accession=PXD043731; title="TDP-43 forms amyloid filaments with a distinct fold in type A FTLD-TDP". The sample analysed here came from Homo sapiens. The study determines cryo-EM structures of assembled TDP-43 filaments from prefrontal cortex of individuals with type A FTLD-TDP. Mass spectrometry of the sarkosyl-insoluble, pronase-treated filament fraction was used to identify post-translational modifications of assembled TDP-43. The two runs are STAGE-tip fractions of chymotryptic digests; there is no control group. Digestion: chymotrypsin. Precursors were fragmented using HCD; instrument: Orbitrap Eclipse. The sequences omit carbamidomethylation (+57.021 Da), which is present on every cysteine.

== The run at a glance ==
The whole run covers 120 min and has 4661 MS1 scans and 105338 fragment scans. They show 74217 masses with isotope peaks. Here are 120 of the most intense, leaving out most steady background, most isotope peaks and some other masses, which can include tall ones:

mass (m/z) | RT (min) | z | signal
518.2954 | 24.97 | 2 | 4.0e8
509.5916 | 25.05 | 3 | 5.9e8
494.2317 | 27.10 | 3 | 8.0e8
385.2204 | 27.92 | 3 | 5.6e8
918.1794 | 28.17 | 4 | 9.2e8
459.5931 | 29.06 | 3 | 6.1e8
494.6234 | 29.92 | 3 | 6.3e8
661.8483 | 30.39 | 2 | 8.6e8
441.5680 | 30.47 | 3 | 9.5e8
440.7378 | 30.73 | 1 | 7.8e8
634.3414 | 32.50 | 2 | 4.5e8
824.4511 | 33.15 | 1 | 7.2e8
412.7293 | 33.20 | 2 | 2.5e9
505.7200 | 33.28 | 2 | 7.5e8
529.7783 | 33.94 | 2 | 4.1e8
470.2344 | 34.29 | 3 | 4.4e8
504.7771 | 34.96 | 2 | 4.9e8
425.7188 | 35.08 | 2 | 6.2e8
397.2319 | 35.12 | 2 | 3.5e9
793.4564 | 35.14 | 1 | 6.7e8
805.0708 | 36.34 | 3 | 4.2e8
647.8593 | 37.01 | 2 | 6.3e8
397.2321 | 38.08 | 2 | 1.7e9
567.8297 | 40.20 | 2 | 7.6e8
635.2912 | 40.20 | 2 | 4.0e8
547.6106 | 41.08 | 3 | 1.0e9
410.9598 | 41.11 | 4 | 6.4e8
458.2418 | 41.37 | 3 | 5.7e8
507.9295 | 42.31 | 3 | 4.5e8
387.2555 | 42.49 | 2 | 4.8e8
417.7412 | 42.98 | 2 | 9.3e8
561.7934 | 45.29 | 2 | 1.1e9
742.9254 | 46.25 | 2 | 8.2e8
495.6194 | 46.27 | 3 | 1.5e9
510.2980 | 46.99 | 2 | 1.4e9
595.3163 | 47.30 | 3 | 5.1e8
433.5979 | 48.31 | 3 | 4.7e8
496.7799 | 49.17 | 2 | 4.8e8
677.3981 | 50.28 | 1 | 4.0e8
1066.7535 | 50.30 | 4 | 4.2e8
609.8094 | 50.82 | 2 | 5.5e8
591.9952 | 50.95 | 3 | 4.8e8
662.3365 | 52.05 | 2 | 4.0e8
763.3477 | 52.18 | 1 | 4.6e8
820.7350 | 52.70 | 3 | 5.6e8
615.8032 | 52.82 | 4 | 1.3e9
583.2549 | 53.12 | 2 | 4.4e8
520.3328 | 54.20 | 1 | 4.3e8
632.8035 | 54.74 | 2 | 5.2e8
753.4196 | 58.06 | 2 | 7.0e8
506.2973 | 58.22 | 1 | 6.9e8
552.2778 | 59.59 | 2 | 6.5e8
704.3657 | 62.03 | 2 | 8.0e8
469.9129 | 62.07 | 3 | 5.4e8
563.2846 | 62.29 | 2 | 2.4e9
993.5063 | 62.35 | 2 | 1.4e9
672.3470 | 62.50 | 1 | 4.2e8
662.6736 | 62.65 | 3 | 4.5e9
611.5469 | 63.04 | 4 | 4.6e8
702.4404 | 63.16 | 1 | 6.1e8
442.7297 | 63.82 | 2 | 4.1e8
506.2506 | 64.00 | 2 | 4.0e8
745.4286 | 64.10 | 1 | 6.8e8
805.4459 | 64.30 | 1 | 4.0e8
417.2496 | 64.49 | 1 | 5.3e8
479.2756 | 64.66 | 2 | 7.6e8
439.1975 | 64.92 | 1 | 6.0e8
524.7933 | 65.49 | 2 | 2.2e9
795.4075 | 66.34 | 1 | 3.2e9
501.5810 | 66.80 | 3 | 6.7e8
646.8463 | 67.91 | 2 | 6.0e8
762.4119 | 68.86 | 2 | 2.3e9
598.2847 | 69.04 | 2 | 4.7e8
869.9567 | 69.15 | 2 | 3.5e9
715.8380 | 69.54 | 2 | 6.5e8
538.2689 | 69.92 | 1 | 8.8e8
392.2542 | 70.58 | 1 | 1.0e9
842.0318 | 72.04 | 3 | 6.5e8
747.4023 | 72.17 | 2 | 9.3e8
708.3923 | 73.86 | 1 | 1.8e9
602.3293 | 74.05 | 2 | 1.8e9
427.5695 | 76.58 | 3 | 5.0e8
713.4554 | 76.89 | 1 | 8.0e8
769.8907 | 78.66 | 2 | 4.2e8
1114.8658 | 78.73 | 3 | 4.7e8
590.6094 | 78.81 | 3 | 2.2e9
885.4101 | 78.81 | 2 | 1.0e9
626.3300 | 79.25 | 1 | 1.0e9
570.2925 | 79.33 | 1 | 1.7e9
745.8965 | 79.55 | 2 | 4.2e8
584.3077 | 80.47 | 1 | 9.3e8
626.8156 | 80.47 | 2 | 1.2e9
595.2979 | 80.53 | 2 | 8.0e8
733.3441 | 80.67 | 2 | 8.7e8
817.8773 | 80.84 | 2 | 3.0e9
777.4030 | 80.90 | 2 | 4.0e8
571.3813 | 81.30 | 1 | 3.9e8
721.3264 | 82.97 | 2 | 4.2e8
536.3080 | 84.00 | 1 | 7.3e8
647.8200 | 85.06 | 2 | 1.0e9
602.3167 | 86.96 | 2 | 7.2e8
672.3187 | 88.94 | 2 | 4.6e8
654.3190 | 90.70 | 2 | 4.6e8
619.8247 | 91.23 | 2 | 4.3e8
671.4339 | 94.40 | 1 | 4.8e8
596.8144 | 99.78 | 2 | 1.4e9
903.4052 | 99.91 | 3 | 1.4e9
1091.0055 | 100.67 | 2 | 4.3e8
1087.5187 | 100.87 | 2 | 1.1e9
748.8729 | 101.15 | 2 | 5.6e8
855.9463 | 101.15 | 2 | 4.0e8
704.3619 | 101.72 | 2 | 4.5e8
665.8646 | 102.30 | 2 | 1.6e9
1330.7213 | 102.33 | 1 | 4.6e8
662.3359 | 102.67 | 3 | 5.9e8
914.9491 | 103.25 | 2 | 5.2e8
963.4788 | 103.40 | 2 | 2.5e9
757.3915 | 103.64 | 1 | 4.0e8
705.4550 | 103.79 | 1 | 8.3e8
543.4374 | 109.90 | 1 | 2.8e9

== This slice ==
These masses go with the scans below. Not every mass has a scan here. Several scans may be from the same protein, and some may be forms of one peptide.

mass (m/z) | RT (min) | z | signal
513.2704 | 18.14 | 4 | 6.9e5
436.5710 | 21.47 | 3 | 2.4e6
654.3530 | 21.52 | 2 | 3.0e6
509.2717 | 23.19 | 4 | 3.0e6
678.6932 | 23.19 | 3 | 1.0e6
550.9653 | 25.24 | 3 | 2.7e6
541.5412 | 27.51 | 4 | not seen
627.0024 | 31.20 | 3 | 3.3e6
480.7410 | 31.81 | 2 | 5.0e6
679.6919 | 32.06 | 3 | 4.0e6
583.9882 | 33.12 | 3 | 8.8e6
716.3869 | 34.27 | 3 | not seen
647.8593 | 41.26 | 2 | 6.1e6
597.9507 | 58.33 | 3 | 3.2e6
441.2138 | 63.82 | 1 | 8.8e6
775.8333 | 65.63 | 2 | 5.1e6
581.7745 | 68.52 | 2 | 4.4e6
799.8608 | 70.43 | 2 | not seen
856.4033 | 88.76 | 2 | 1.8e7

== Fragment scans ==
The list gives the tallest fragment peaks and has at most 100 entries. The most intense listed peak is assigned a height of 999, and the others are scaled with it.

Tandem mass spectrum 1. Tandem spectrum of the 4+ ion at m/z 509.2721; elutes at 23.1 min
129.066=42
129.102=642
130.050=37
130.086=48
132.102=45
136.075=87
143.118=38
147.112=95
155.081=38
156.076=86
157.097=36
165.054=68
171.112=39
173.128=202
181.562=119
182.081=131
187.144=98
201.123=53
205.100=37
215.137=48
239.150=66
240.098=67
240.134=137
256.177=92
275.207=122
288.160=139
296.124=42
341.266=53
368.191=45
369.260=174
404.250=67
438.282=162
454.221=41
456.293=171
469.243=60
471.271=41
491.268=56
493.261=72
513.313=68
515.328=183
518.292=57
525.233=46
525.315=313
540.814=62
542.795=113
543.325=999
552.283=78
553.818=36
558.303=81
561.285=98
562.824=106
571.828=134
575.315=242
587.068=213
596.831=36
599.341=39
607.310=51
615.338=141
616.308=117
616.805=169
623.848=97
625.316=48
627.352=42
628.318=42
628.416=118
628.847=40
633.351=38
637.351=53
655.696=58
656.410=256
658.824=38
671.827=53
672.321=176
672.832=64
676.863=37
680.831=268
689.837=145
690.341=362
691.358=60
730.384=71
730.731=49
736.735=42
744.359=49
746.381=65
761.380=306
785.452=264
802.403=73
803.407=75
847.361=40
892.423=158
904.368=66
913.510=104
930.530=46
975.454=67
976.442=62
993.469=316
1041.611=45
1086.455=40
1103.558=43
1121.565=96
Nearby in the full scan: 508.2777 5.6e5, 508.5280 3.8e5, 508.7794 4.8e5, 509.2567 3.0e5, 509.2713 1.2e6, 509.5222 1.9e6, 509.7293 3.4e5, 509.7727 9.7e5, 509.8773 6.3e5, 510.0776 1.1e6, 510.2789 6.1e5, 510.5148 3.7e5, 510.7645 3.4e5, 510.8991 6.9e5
Candidate: RVISSIEQKTMADGNEKK
Match confidence: 99%
From: 14-3-3 protein eta (YWHAH, Q04917)
Identified fragments:
129.10  y1-H2O
130.09  y1-NH3
147.11  y1
173.13  int. IS-CO
201.12  int. IS
239.15  b2-NH3
256.18  b2
275.21  y2
288.16  y5^2+
341.27  a3
369.26  b3
404.25  y3
438.28  b4-H2O
456.29  b4
515.33  a5
518.29  y4
525.32  b5-H2O
543.33  b5
552.28  y10-H2O^2+
561.29  y10^2+
562.82  b10-H2O^2+
571.83  b10^2+
575.32  y5
616.31  y11-H2O^2+
616.81  y11-NH3^2+
625.32  y11^2+
628.42  a6
637.35  b11^2+
656.41  b6
680.83  y12-H2O^2+
689.84  y12^2+
690.34  y6
730.38  b13^2+
744.36  y7-NH3
746.38  y13^2+
761.38  y7
785.45  b7
892.42  y8
913.51  b8
975.45  y9-H2O
976.44  y9-NH3
993.47  y9
1041.61  b9
1103.56  y10-H2O
1121.57  y10

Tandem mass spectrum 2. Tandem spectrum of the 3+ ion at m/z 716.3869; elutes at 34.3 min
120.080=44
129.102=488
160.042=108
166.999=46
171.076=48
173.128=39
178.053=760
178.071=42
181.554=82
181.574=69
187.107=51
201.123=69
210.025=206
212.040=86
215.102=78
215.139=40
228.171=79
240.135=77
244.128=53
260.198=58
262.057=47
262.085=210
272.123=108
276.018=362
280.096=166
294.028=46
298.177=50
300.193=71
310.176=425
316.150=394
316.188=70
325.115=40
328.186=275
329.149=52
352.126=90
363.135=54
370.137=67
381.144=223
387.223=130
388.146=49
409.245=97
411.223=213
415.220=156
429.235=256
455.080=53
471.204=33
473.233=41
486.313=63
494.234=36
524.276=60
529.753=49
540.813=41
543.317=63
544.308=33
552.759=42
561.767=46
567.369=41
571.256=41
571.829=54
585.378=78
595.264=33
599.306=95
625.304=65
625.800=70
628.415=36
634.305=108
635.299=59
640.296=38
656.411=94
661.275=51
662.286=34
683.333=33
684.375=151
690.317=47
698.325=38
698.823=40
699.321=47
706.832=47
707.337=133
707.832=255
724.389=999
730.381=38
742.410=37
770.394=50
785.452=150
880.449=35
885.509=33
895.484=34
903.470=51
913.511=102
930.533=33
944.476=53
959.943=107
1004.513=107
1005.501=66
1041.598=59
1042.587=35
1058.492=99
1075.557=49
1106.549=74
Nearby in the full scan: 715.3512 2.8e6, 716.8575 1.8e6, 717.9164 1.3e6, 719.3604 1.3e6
Against scan 1, the neutral mass is about 113.08 Da heavier. Shared peaks include scan 1's b5, b6, b7, b8, b9, b10^2+ and b13^2+. Moved by the same mass: scan 1's y1 to 260.20 (y2 here), y8 to 1005.50 (y9 here), y9 to 1106.55 (y10 here).
Candidate: RVISSIEQKTMADGNEKKL
Match confidence: 90%
From: 14-3-3 protein eta (YWHAH, Q04917)
Identified fragments:
120.08  b2-NH3^2+
260.20  y2
316.19  y5^2+
543.32  b5
571.83  b10^2+
628.42  a6
656.41  b6
730.38  b13^2+
785.45  b7
880.45  b16^2+
885.51  a8
895.48  b8-H2O
913.51  b8
944.48  b17^2+
1005.50  y9
1041.60  b9
1106.55  y10

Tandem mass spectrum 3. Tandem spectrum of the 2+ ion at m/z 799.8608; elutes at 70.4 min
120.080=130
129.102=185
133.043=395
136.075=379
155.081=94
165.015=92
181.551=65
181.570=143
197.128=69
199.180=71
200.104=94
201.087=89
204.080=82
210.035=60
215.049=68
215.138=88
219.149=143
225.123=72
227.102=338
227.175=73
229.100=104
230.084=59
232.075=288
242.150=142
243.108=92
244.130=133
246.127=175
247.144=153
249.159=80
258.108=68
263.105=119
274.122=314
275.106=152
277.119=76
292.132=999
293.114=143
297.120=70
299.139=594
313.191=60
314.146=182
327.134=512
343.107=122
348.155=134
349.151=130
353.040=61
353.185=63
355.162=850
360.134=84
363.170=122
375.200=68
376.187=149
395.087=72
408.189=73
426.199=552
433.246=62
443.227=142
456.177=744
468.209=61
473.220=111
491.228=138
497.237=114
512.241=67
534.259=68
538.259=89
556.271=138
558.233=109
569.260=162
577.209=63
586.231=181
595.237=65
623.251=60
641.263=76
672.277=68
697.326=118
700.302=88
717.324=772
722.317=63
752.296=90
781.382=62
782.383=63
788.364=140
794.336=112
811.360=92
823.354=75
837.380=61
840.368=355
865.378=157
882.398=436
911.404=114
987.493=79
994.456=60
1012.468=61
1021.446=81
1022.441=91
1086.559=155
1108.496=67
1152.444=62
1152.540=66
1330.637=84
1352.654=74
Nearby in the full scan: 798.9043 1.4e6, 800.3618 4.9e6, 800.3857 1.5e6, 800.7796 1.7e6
Candidate: YYEIQNAPEQACL
Match confidence: 99%
From: 14-3-3 protein eta (YWHAH, Q04917)
Identified fragments:
133.04  Imm-C(cam)
136.08  Imm-Y
274.12  y2-H2O
292.13  y2
299.14  a2
314.15  int. QNA
327.13  b2
355.16  int. PEQ
360.13  int. QAC
363.17  y3
426.20  int. APEQ
456.18  b3
473.22  y4-H2O
491.23  y4
534.26  int. YEIQ
569.26  b4
586.23  int. PEQAC
697.33  b5
700.30  y6-NH3
717.32  y6
788.36  y7
794.34  b6-NH3
811.36  b6
865.38  b7-NH3
882.40  b7
1108.50  b9

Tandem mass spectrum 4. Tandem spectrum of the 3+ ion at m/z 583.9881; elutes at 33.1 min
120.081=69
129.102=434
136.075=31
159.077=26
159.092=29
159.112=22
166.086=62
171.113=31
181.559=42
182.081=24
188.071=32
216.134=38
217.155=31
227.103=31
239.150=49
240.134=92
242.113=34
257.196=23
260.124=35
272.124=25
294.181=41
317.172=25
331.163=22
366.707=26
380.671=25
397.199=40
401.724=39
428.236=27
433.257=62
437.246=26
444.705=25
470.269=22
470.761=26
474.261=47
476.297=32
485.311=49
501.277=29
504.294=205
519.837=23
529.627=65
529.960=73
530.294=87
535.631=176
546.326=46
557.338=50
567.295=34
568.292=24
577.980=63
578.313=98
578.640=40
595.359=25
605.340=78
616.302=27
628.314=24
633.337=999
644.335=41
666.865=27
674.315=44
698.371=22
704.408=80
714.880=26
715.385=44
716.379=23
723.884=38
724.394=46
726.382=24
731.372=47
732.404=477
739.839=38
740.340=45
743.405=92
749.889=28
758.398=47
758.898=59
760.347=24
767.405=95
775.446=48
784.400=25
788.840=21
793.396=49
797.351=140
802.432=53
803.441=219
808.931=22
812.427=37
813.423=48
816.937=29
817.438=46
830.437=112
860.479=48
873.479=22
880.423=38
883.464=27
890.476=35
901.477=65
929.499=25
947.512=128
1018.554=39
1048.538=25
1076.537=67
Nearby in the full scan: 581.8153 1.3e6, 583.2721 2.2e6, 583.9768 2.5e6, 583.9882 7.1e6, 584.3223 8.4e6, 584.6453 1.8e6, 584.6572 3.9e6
Candidate: RYLAEVASGEKKNSVV
Match confidence: 99%
From: 14-3-3 protein eta (YWHAH, Q04917)
Identified fragments:
136.08  Imm-Y
159.08  int. AS
171.11  int. VA
217.16  y2
257.20  int. KK
317.17  b5^2+
366.71  b6^2+
433.26  b3
474.26  y9^2+
476.30  a4
504.29  b4
546.33  y5
577.98  prec-H2O^3+
578.31  prec-NH3^3+
605.34  a5
616.30  b5-NH3
633.34  b5
666.87  b12^2+
704.41  a6
714.88  b13-H2O^2+
715.39  b6-NH3
723.88  b13^2+
732.40  b6
758.40  b14-H2O^2+
758.90  b14-NH3^2+
767.41  b14^2+
775.45  a7
803.44  b7
816.94  b15^2+
817.44  b15^2+ iso1
860.48  y8
890.48  b8
1018.55  y10
1048.54  a10
1076.54  b10

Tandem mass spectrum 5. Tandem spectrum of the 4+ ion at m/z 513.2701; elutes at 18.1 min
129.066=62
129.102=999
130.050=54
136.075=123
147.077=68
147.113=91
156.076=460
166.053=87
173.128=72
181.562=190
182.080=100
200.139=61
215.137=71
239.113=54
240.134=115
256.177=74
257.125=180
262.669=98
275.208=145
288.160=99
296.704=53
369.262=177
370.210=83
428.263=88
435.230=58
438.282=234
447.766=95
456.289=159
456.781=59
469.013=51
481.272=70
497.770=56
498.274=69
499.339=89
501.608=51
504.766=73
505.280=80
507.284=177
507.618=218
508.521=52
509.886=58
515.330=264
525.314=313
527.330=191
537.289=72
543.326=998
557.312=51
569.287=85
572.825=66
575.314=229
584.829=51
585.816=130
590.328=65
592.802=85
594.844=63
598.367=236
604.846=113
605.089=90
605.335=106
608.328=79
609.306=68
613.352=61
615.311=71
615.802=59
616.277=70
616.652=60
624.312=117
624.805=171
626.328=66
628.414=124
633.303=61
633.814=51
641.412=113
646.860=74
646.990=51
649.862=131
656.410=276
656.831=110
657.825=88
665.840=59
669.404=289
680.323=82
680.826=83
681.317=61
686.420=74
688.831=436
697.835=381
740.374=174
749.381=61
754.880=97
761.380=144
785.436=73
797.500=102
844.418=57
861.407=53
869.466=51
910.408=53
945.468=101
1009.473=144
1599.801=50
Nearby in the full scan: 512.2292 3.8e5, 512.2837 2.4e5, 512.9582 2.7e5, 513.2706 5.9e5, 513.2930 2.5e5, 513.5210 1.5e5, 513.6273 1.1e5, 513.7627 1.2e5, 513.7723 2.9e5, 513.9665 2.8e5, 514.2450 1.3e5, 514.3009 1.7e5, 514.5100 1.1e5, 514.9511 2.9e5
Compared with scan 1, this peptide measures about 15.99 Da heavier. The peaks in common include that scan's b4, b5, b6, y1, y2, y5, y5^2+ and y7. Shifted by that mass, divided by the ion's charge: scan 1's y9 to 1009.47, y10^2+ to 569.29, y11^2+ to 633.30, y12^2+ to 697.84.
Candidate: RVISSIEQKTM[Oxidation]ADGNEKK
Match confidence: 99%
From: 14-3-3 protein eta (YWHAH, Q04917)
Identified fragments:
129.10  y1-H2O
147.11  y1
256.18  b2
275.21  y2
288.16  y5^2+
369.26  b3
438.28  b4-H2O
456.29  b4
515.33  a5
525.31  b5-H2O
543.33  b5
557.31  y5-H2O
569.29  y10^2+
575.31  y5
624.31  y11-H2O^2+
624.81  y11-NH3^2+
628.41  a6
633.30  y11^2+
656.41  b6
688.83  y12-H2O^2+
697.84  y12^2+
761.38  y7
844.42  y8-CH4SO
945.47  y9-CH4SO
1009.47  y9

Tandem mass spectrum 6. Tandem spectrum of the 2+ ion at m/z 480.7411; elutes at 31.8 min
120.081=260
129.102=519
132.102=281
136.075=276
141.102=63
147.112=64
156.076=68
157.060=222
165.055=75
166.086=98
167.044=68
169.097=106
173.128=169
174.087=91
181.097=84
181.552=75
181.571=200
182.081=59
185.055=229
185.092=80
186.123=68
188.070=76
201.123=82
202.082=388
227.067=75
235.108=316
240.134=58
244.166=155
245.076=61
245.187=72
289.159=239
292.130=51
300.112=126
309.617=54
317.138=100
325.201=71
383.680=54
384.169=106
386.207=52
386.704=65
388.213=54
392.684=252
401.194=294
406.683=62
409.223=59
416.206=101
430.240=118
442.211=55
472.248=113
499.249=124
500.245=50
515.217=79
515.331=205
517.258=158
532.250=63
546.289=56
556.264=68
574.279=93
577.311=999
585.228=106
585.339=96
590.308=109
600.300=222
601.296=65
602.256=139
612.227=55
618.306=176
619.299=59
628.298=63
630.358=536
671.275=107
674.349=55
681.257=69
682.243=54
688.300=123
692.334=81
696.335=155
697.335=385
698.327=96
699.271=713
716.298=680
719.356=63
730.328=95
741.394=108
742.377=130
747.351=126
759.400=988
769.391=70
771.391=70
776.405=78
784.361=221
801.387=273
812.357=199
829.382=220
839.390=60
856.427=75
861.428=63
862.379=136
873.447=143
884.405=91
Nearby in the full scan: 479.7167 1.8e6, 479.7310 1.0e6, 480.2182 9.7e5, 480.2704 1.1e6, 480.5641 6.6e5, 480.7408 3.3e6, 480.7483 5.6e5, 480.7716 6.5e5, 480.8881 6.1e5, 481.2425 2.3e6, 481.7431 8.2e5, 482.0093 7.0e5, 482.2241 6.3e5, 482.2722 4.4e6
Candidate: SNEDRNLL
Match confidence: 99%
From: 14-3-3 protein eta (YWHAH, Q04917)
Identified fragments:
132.10  y1
174.09  a2
185.06  b2-NH3
202.08  b2
245.19  y2
406.68  b7-NH3^2+
515.33  y4
585.23  b5-NH3
602.26  b5
630.36  y5
688.30  a6
699.27  b6-NH3
716.30  b6
741.39  y6-H2O
742.38  y6-NH3
759.40  y6
801.39  a7
812.36  b7-NH3
829.38  b7
856.43  y7-NH3
873.45  y7

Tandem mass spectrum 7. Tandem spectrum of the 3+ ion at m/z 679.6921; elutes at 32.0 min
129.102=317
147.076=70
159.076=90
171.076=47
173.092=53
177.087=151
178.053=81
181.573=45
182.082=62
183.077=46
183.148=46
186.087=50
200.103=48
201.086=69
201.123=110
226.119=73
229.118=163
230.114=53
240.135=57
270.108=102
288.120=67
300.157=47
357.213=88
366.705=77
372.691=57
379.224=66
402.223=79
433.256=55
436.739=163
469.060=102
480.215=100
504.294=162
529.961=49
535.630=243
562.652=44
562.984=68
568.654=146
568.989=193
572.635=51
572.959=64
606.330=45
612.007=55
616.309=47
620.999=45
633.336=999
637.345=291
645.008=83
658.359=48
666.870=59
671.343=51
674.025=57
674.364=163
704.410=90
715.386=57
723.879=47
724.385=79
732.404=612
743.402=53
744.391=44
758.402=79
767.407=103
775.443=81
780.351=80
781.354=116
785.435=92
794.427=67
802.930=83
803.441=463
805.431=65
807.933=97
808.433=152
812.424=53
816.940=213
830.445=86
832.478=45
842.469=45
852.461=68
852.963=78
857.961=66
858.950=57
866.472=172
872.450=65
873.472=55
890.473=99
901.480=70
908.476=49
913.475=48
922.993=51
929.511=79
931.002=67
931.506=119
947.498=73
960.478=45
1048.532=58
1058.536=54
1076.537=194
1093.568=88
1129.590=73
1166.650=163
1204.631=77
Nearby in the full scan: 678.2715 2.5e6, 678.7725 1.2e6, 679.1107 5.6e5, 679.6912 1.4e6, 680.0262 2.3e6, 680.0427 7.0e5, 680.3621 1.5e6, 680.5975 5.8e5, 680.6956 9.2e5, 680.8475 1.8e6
Compared with scan 4, this peptide measures about 287.11 Da heavier. Recurring here: scan 4's b6, b6^2+, b7, b8, b10, b12^2+, b14^2+ and b15^2+.
Candidate: RYLAEVASGEKKNSVVEAS
Match confidence: 99%
From: 14-3-3 protein eta (YWHAH, Q04917)
Identified fragments:
159.08  y2-H2O
173.09  int. AE-CO
177.09  y2
183.08  int. AE-H2O
201.09  int. AE
201.12  int. EV-CO
229.12  int. EV
288.12  y3-H2O
300.16  int. AEV
366.71  b6^2+
402.22  b7^2+
433.26  b3
436.74  b8-H2O^2+
504.29  b4
616.31  b5-NH3
633.34  b5
658.36  b12-NH3^2+
666.87  b12^2+
704.41  a6
732.40  b6
758.40  b14-H2O^2+
767.41  b14^2+
775.44  a7
785.44  b7-H2O
803.44  b7
807.93  b15-H2O^2+
808.43  b15-NH3^2+
816.94  b15^2+
857.96  b16-NH3^2+
866.47  b16^2+
890.47  b8
931.00  b17^2+
931.51  b17^2+ iso1
947.50  b9
1058.54  b10-H2O
1076.54  b10
1129.59  y11-H2O
1204.63  b11

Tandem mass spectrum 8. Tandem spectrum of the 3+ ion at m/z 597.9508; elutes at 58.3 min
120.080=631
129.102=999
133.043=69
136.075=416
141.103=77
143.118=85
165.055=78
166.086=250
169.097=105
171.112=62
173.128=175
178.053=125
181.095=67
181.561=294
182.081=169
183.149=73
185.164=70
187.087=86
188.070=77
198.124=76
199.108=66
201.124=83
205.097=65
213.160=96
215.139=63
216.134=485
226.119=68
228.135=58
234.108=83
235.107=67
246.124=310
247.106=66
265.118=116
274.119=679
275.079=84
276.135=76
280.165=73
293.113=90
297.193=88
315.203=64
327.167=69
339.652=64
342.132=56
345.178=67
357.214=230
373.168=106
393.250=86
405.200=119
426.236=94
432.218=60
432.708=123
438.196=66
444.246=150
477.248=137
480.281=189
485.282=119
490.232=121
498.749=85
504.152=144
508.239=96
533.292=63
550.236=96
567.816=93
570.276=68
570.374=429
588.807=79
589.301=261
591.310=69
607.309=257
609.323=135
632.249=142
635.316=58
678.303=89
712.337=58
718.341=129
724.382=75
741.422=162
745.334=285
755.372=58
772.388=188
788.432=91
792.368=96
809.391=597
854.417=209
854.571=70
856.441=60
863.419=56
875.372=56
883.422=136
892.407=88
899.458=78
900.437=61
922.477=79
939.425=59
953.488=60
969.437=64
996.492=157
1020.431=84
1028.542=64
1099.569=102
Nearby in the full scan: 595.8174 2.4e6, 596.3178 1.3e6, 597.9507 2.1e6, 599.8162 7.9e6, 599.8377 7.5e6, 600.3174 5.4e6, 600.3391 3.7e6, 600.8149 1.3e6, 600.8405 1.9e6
Candidate: IKNCNDFQYESKVF
Match confidence: 99%
From: 14-3-3 protein eta (YWHAH, Q04917)
Identified fragments:
120.08  Imm-F
133.04  Imm-C(cam)
136.08  Imm-Y
166.09  y1
297.19  int. SKV-H2O
315.20  int. SKV
327.17  int. ESK-H2O
345.18  int. ESK
373.17  b6^2+
393.25  y3
444.25  int. ESKV
480.28  y4
504.15  int. NCND
508.24  int. YESK
591.31  y5-H2O
609.32  y5
745.33  b6
772.39  y6
875.37  b7-NH3
883.42  y7-NH3
892.41  b7
900.44  y7

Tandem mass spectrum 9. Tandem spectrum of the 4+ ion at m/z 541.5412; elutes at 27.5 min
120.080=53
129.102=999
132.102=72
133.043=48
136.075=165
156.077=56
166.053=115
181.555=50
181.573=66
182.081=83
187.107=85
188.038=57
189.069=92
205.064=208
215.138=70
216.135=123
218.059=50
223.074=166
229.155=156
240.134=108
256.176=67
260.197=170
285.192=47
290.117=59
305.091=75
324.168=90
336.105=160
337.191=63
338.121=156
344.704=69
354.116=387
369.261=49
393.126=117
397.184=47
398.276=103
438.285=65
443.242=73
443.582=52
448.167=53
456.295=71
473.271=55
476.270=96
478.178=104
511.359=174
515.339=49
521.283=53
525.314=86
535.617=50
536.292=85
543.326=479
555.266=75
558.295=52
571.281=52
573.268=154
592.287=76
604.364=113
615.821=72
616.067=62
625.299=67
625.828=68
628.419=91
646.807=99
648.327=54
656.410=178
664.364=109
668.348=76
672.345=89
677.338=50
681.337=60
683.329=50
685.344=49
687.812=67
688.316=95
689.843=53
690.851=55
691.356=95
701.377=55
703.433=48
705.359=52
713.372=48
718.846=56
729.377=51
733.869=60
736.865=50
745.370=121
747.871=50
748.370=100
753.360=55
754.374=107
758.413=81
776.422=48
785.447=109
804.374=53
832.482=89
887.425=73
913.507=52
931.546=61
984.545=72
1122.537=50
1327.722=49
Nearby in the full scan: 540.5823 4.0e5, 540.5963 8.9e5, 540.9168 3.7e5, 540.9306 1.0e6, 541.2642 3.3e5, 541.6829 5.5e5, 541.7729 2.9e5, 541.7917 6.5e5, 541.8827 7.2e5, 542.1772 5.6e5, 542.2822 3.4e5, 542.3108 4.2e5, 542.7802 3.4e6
Relative to scan 2, this peptide measures about 16.00 Da heavier. Shared peaks include that scan's b5, b6, b7, b8 and y2. Moved by the same mass: scan 2's y10 to 1122.54.
Candidate: RVISSIEQKTM[Oxidation]ADGNEKKL
Match confidence: 99%
From: 14-3-3 protein eta (YWHAH, Q04917)
Identified fragments:
120.08  b2-NH3^2+
132.10  y1
256.18  b2
260.20  y2
344.70  y6^2+
369.26  b3
438.29  b4-H2O
456.30  b4
525.31  b5-H2O
543.33  b5
625.83  y11^2+
656.41  b6
672.35  b12-NH3^2+
681.34  y12-NH3^2+
689.84  y12^2+
729.38  b13-H2O^2+
745.37  y13-H2O^2+
754.37  y13^2+
785.45  b7
913.51  b8
1122.54  y10

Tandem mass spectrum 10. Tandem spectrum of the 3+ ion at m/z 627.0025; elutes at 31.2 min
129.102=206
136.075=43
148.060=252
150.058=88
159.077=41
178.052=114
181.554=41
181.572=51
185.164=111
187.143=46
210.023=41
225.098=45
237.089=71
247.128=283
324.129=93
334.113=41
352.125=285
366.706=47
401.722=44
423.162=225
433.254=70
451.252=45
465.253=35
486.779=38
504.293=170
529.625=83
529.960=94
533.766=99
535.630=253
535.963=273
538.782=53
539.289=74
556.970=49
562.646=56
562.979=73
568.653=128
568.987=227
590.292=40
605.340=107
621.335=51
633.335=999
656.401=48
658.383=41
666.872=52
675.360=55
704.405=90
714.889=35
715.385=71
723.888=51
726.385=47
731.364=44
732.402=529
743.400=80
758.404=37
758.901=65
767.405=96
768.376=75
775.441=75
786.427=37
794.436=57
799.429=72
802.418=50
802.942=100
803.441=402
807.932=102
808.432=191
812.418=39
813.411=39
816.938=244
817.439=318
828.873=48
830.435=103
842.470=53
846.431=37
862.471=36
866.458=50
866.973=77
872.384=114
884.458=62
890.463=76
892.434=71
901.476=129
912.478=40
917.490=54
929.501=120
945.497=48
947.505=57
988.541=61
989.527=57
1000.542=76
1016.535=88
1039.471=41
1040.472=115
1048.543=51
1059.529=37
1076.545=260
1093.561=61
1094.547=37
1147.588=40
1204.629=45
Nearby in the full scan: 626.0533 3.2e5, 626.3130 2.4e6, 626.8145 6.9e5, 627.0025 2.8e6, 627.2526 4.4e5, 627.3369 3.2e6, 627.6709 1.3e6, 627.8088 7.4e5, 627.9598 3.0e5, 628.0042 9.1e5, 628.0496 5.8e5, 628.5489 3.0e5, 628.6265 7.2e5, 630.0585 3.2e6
Against scan 4, this peptide measures about 129.04 Da heavier. Shared peaks include that scan's b6^2+, b7, b8, b10, b12^2+, b13^2+, b14^2+ and b15^2+. Shifted by that mass: scan 4's y5 to 675.36 (y6 here), y8 to 989.53 (y9 here), y10 to 1147.59 (y11 here).
Candidate: RYLAEVASGEKKNSVVE
Match confidence: 99%
From: 14-3-3 protein eta (YWHAH, Q04917)
Identified fragments:
136.08  Imm-Y
148.06  y1
159.08  int. AS
247.13  y2
366.71  b6^2+
433.25  b3
465.25  b9-H2O^2+
504.29  b4
605.34  a5
621.34  prec-NH3^3+
633.34  b5
666.87  b12^2+
675.36  y6
704.41  a6
714.89  b13-H2O^2+
715.39  b6-NH3
723.89  b13^2+
732.40  b6
758.40  b14-H2O^2+
758.90  b14-NH3^2+
767.41  b14^2+
775.44  a7
803.44  b7
807.93  b15-H2O^2+
808.43  b15-NH3^2+
816.94  b15^2+
817.44  b15^2+ iso1
890.46  b8
947.51  b9
989.53  y9
1048.54  a10
1076.55  b10
1147.59  y11
1204.63  b11

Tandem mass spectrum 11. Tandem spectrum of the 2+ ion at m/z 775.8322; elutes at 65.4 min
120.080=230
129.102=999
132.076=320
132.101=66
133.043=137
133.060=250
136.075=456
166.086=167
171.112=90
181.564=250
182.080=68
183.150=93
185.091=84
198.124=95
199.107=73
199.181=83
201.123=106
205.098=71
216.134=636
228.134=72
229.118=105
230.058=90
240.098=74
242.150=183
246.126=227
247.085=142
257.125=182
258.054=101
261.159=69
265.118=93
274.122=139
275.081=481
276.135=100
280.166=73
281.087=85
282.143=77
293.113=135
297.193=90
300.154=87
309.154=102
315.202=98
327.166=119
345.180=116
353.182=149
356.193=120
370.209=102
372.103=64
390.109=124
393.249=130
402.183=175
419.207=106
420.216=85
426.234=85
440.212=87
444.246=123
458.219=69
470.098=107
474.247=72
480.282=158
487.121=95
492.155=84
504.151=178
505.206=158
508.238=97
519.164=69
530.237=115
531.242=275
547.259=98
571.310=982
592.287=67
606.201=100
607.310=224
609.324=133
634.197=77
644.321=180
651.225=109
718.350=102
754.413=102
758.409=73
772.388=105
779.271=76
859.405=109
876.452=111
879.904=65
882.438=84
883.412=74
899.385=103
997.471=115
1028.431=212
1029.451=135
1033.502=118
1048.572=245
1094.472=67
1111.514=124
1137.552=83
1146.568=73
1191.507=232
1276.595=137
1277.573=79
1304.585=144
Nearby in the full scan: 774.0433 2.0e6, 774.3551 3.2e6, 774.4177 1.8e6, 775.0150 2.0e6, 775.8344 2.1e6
Against scan 8, this peptide measures about 241.18 Da lighter. Recurring here: that scan's y1, y3, y4, y5 and y6. Moved by the same mass: that scan's b6 to 504.15 (b4 here), b7 to 651.23 (b5 here).
Candidate: NCNDFQYESKVF
Match confidence: 99%
From: 14-3-3 protein eta (YWHAH, Q04917)
Identified fragments:
120.08  Imm-F
133.04  Imm-C(cam)
136.08  Imm-Y
166.09  y1
247.09  a2
258.05  b2-NH3
275.08  b2
297.19  int. SKV-H2O
315.20  int. SKV
327.17  int. ESK-H2O
345.18  int. ESK
372.10  b3-NH3
390.11  int. CND
393.25  y3
444.25  int. ESKV
480.28  y4
487.12  b4-NH3
504.15  b4
505.21  int. NDFQ
508.24  int. YESK
609.32  y5
634.20  b5-NH3
651.23  b5
772.39  y6
779.27  b6
882.44  y7-H2O
883.41  y7-NH3
1276.60  y10

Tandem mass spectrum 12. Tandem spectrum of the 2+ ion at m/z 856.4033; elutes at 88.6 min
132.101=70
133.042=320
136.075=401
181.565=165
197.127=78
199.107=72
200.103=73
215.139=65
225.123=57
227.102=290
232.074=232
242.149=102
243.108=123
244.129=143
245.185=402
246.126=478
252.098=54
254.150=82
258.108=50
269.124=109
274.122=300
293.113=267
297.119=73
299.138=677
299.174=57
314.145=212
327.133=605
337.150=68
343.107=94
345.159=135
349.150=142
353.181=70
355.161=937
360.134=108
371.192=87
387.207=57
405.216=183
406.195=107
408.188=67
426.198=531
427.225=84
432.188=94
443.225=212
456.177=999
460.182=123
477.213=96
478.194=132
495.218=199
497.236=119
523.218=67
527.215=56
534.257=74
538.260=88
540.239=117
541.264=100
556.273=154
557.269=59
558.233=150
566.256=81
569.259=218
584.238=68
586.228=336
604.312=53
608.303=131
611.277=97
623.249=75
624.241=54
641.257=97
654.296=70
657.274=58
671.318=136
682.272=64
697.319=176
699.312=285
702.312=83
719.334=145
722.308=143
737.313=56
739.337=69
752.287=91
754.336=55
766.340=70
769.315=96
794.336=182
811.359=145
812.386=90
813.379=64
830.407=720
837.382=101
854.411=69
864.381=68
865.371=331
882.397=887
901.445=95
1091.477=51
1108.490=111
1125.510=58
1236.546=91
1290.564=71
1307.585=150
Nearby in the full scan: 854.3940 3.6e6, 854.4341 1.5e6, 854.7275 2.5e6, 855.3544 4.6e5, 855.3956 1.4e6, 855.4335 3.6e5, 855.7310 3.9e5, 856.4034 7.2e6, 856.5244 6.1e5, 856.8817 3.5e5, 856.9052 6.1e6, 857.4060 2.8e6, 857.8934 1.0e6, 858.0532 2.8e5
Against scan 3, this peptide measures about 113.08 Da heavier. Recurring here: that scan's b2, b3, b4, b5, b6, b7 and b9. Shifted by that mass: scan 3's y2 to 405.22 (y3 here), y4 to 604.31 (y5 here), y6 to 830.41 (y7 here), y7 to 901.45 (y8 here).
Candidate: YYEIQNAPEQACLL
Match confidence: 99%
From: 14-3-3 protein eta (YWHAH, Q04917)
Identified fragments:
132.10  y1
133.04  Imm-C(cam)
136.08  Imm-Y
245.19  y2
299.14  a2
314.15  int. QNA
327.13  b2
337.15  int. PEQ-H2O
345.16  int. ACL
353.18  int. EIQ-H2O
355.16  int. PEQ
360.13  int. QAC
371.19  int. EIQ
387.21  y3-H2O
405.22  y3
406.20  int. YEI
426.20  int. APEQ
456.18  b3
534.26  int. YEIQ
541.26  a4
569.26  b4
586.23  int. PEQAC
604.31  y5
697.32  b5
699.31  int. PEQACL
794.34  b6-NH3
811.36  b6
812.39  y7-H2O
813.38  y7-NH3
830.41  y7
864.38  b7-H2O
865.37  b7-NH3
882.40  b7
901.45  y8
1091.48  b9-NH3
1108.49  b9
1236.55  b10
1290.56  b11-NH3
1307.59  b11

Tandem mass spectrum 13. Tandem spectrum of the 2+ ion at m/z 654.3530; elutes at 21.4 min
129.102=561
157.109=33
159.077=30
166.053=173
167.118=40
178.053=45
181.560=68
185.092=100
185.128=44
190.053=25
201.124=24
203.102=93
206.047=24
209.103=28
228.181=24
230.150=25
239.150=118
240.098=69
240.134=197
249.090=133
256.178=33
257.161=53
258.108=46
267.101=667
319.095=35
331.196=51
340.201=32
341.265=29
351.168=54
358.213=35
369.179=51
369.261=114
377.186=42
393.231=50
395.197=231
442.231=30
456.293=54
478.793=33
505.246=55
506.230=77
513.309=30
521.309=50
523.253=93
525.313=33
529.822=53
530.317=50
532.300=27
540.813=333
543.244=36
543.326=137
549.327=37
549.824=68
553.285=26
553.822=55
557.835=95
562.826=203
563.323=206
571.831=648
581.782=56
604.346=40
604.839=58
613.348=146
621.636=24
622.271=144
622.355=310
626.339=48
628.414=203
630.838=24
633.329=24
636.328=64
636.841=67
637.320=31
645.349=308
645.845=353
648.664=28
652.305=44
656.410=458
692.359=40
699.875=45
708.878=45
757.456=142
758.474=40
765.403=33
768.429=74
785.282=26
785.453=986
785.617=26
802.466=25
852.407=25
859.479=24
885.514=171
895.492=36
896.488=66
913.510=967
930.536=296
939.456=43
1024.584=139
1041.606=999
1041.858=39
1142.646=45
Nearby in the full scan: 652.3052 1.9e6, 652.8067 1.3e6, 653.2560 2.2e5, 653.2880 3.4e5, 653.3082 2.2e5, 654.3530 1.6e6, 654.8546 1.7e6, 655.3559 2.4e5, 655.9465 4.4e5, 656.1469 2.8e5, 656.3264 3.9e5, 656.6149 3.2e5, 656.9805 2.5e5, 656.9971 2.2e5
Relative to scan 5, the neutral mass is about 742.36 Da lighter. The peaks in common include scan 5's b2, b3, b4, b5 and b6.
Candidate: RVISSIEQKTM[Oxidation]
Match confidence: 99%
From: 14-3-3 protein eta (YWHAH, Q04917)
Identified fragments:
166.05  y1
201.12  int. IS
203.10  y2-CH4SO
228.18  a2
230.15  int. KT
239.15  b2-NH3
240.10  int. EQ-H2O
249.09  y2-H2O
256.18  b2
257.16  int. QK
258.11  int. EQ
267.10  y2
331.20  y3-CH4SO
341.27  a3
369.26  b3
377.19  y3-H2O
393.23  b7^2+
395.20  y3
456.29  b4
505.25  y4-H2O
506.23  y4-NH3
521.31  b9^2+
523.25  y4
525.31  b5-H2O
543.33  b5
562.83  b10-H2O^2+
563.32  b10-NH3^2+
571.83  b10^2+
622.36  prec-CH4SO^2+
628.41  a6
645.35  prec-H2O^2+
645.85  prec-NH3^2+
652.31  y5
656.41  b6
757.46  a7
768.43  b7-NH3
785.45  b7
852.41  y7
885.51  a8
895.49  b8-H2O
896.49  b8-NH3
913.51  b8
939.46  y8
1024.58  b9-NH3
1041.61  b9
1142.65  b10

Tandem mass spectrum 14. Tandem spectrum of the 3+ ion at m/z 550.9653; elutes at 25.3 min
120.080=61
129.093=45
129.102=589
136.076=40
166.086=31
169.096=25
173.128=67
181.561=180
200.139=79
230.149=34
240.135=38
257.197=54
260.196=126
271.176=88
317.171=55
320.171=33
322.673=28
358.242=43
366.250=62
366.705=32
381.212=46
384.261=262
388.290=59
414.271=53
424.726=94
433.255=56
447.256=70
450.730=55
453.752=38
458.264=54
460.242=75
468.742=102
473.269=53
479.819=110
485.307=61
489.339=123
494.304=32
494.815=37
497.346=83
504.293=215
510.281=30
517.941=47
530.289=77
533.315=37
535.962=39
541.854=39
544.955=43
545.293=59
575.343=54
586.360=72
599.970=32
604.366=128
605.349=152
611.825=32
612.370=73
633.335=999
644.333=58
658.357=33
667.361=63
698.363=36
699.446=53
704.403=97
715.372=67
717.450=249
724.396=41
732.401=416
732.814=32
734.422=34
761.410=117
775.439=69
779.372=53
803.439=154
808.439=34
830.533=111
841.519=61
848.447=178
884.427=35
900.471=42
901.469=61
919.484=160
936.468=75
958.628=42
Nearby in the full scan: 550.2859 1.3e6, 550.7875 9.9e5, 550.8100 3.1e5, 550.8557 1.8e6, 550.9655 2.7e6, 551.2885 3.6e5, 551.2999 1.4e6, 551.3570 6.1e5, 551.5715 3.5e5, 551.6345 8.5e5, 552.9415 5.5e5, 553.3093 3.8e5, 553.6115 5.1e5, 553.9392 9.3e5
Compared with scan 4, the neutral mass is about 99.07 Da lighter. The peaks in common include scan 4's b3, b4, b5, b5^2+, b6, b6^2+ and b7. Moved by the same mass, divided by the ion's charge: that scan's y5 to 447.26 (y4 here), y8 to 761.41 (y7 here), y9^2+ to 424.73 (y8^2+ here), y10 to 919.48 (y9 here).
Candidate: RYLAEVASGEKKNSV
Match confidence: 99%
From: 14-3-3 protein eta (YWHAH, Q04917)
Identified fragments:
136.08  Imm-Y
257.20  int. KK
317.17  b5^2+
320.17  b2
366.71  b6^2+
381.21  y7^2+
424.73  y8^2+
433.26  b3
447.26  y4
460.24  y9^2+
504.29  b4
544.96  prec-H2O^3+
545.29  prec-NH3^3+
633.34  b5
658.36  b12-NH3^2+
704.40  a6
715.37  b6-NH3
732.40  b6
761.41  y7
803.44  b7
848.45  y8
901.47  y9-H2O
919.48  y9

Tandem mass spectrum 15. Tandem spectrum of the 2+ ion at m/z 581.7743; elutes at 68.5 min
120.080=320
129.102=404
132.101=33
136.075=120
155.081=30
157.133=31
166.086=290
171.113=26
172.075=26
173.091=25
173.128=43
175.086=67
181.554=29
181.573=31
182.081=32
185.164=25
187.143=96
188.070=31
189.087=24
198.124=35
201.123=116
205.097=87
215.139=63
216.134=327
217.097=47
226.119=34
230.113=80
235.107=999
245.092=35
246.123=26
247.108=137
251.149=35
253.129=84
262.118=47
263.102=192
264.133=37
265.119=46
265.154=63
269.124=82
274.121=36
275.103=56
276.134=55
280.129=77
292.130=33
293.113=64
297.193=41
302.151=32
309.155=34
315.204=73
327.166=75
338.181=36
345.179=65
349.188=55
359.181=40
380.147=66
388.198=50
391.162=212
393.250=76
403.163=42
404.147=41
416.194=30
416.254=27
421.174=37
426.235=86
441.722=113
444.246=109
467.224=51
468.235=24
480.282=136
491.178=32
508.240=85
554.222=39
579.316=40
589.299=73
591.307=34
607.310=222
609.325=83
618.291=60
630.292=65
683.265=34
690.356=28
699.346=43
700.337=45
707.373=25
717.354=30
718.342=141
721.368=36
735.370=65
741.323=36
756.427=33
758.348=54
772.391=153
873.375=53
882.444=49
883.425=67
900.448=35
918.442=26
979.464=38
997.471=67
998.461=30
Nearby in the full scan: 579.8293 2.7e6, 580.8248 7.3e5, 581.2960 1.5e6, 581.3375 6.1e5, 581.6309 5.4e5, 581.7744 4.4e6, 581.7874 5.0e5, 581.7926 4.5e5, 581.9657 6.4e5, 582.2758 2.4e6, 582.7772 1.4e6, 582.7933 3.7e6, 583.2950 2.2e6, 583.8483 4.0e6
Compared with scan 11, this peptide measures about 388.12 Da lighter. Recurring here: that scan's y1, y3, y4, y5 and y6. Moved by the same mass: scan 11's b5 to 263.10 (b2 here), b6 to 391.16 (b3 here).
Candidate: DFQYESKVF
Match confidence: 99%
From: 14-3-3 protein eta (YWHAH, Q04917)
Identified fragments:
120.08  Imm-F
136.08  Imm-Y
166.09  y1
235.11  a2
245.09  b2-H2O
263.10  b2
265.15  y2
297.19  int. SKV-H2O
315.20  int. SKV
327.17  int. ESK-H2O
345.18  int. ESK
380.15  int. YES
391.16  b3
393.25  y3
403.16  int. QYE-H2O
421.17  int. QYE
441.72  y7-H2O^2+
444.25  int. ESKV
480.28  y4
508.24  int. YESK
554.22  b4
591.31  y5-H2O
609.33  y5
683.27  b5
772.39  y6
882.44  y7-H2O
883.43  y7-NH3
900.45  y7
979.46  b8-H2O
997.47  b8

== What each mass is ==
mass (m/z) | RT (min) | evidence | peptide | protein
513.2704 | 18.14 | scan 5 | RVISSIEQKTM[Oxidation]ADGNEKK | YWHAH
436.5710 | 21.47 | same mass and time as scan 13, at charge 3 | RVISSIEQKTM[Oxidation] | YWHAH
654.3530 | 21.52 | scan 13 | RVISSIEQKTM[Oxidation] | YWHAH
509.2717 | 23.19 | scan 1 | RVISSIEQKTMADGNEKK | YWHAH
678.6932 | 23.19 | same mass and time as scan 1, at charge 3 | RVISSIEQKTMADGNEKK | YWHAH
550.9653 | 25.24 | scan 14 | RYLAEVASGEKKNSV | YWHAH
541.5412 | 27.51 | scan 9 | RVISSIEQKTM[Oxidation]ADGNEKKL | YWHAH
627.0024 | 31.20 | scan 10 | RYLAEVASGEKKNSVVE | YWHAH
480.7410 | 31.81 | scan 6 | SNEDRNLL | YWHAH
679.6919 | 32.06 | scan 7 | RYLAEVASGEKKNSVVEAS | YWHAH
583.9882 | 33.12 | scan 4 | RYLAEVASGEKKNSVV | YWHAH
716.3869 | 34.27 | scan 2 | RVISSIEQKTMADGNEKKL | YWHAH
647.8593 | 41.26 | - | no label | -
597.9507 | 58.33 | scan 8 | IKNCNDFQYESKVF | YWHAH
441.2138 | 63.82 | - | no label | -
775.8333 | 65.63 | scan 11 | NCNDFQYESKVF | YWHAH
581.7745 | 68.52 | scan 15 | DFQYESKVF | YWHAH
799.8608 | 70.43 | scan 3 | YYEIQNAPEQACL | YWHAH
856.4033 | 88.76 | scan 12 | YYEIQNAPEQACLL | YWHAH

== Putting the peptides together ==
- Scans 1, 2, 3, 4, 5, 6, 7, 8, 9, 10, 11, 12, 13, 14 and 15: 13 peptides of 14-3-3 protein eta (YWHAH, Q04917). These scans cover residues 38-45, 61-79, 109-122, 132-150 and 183-196 of its 246 residues.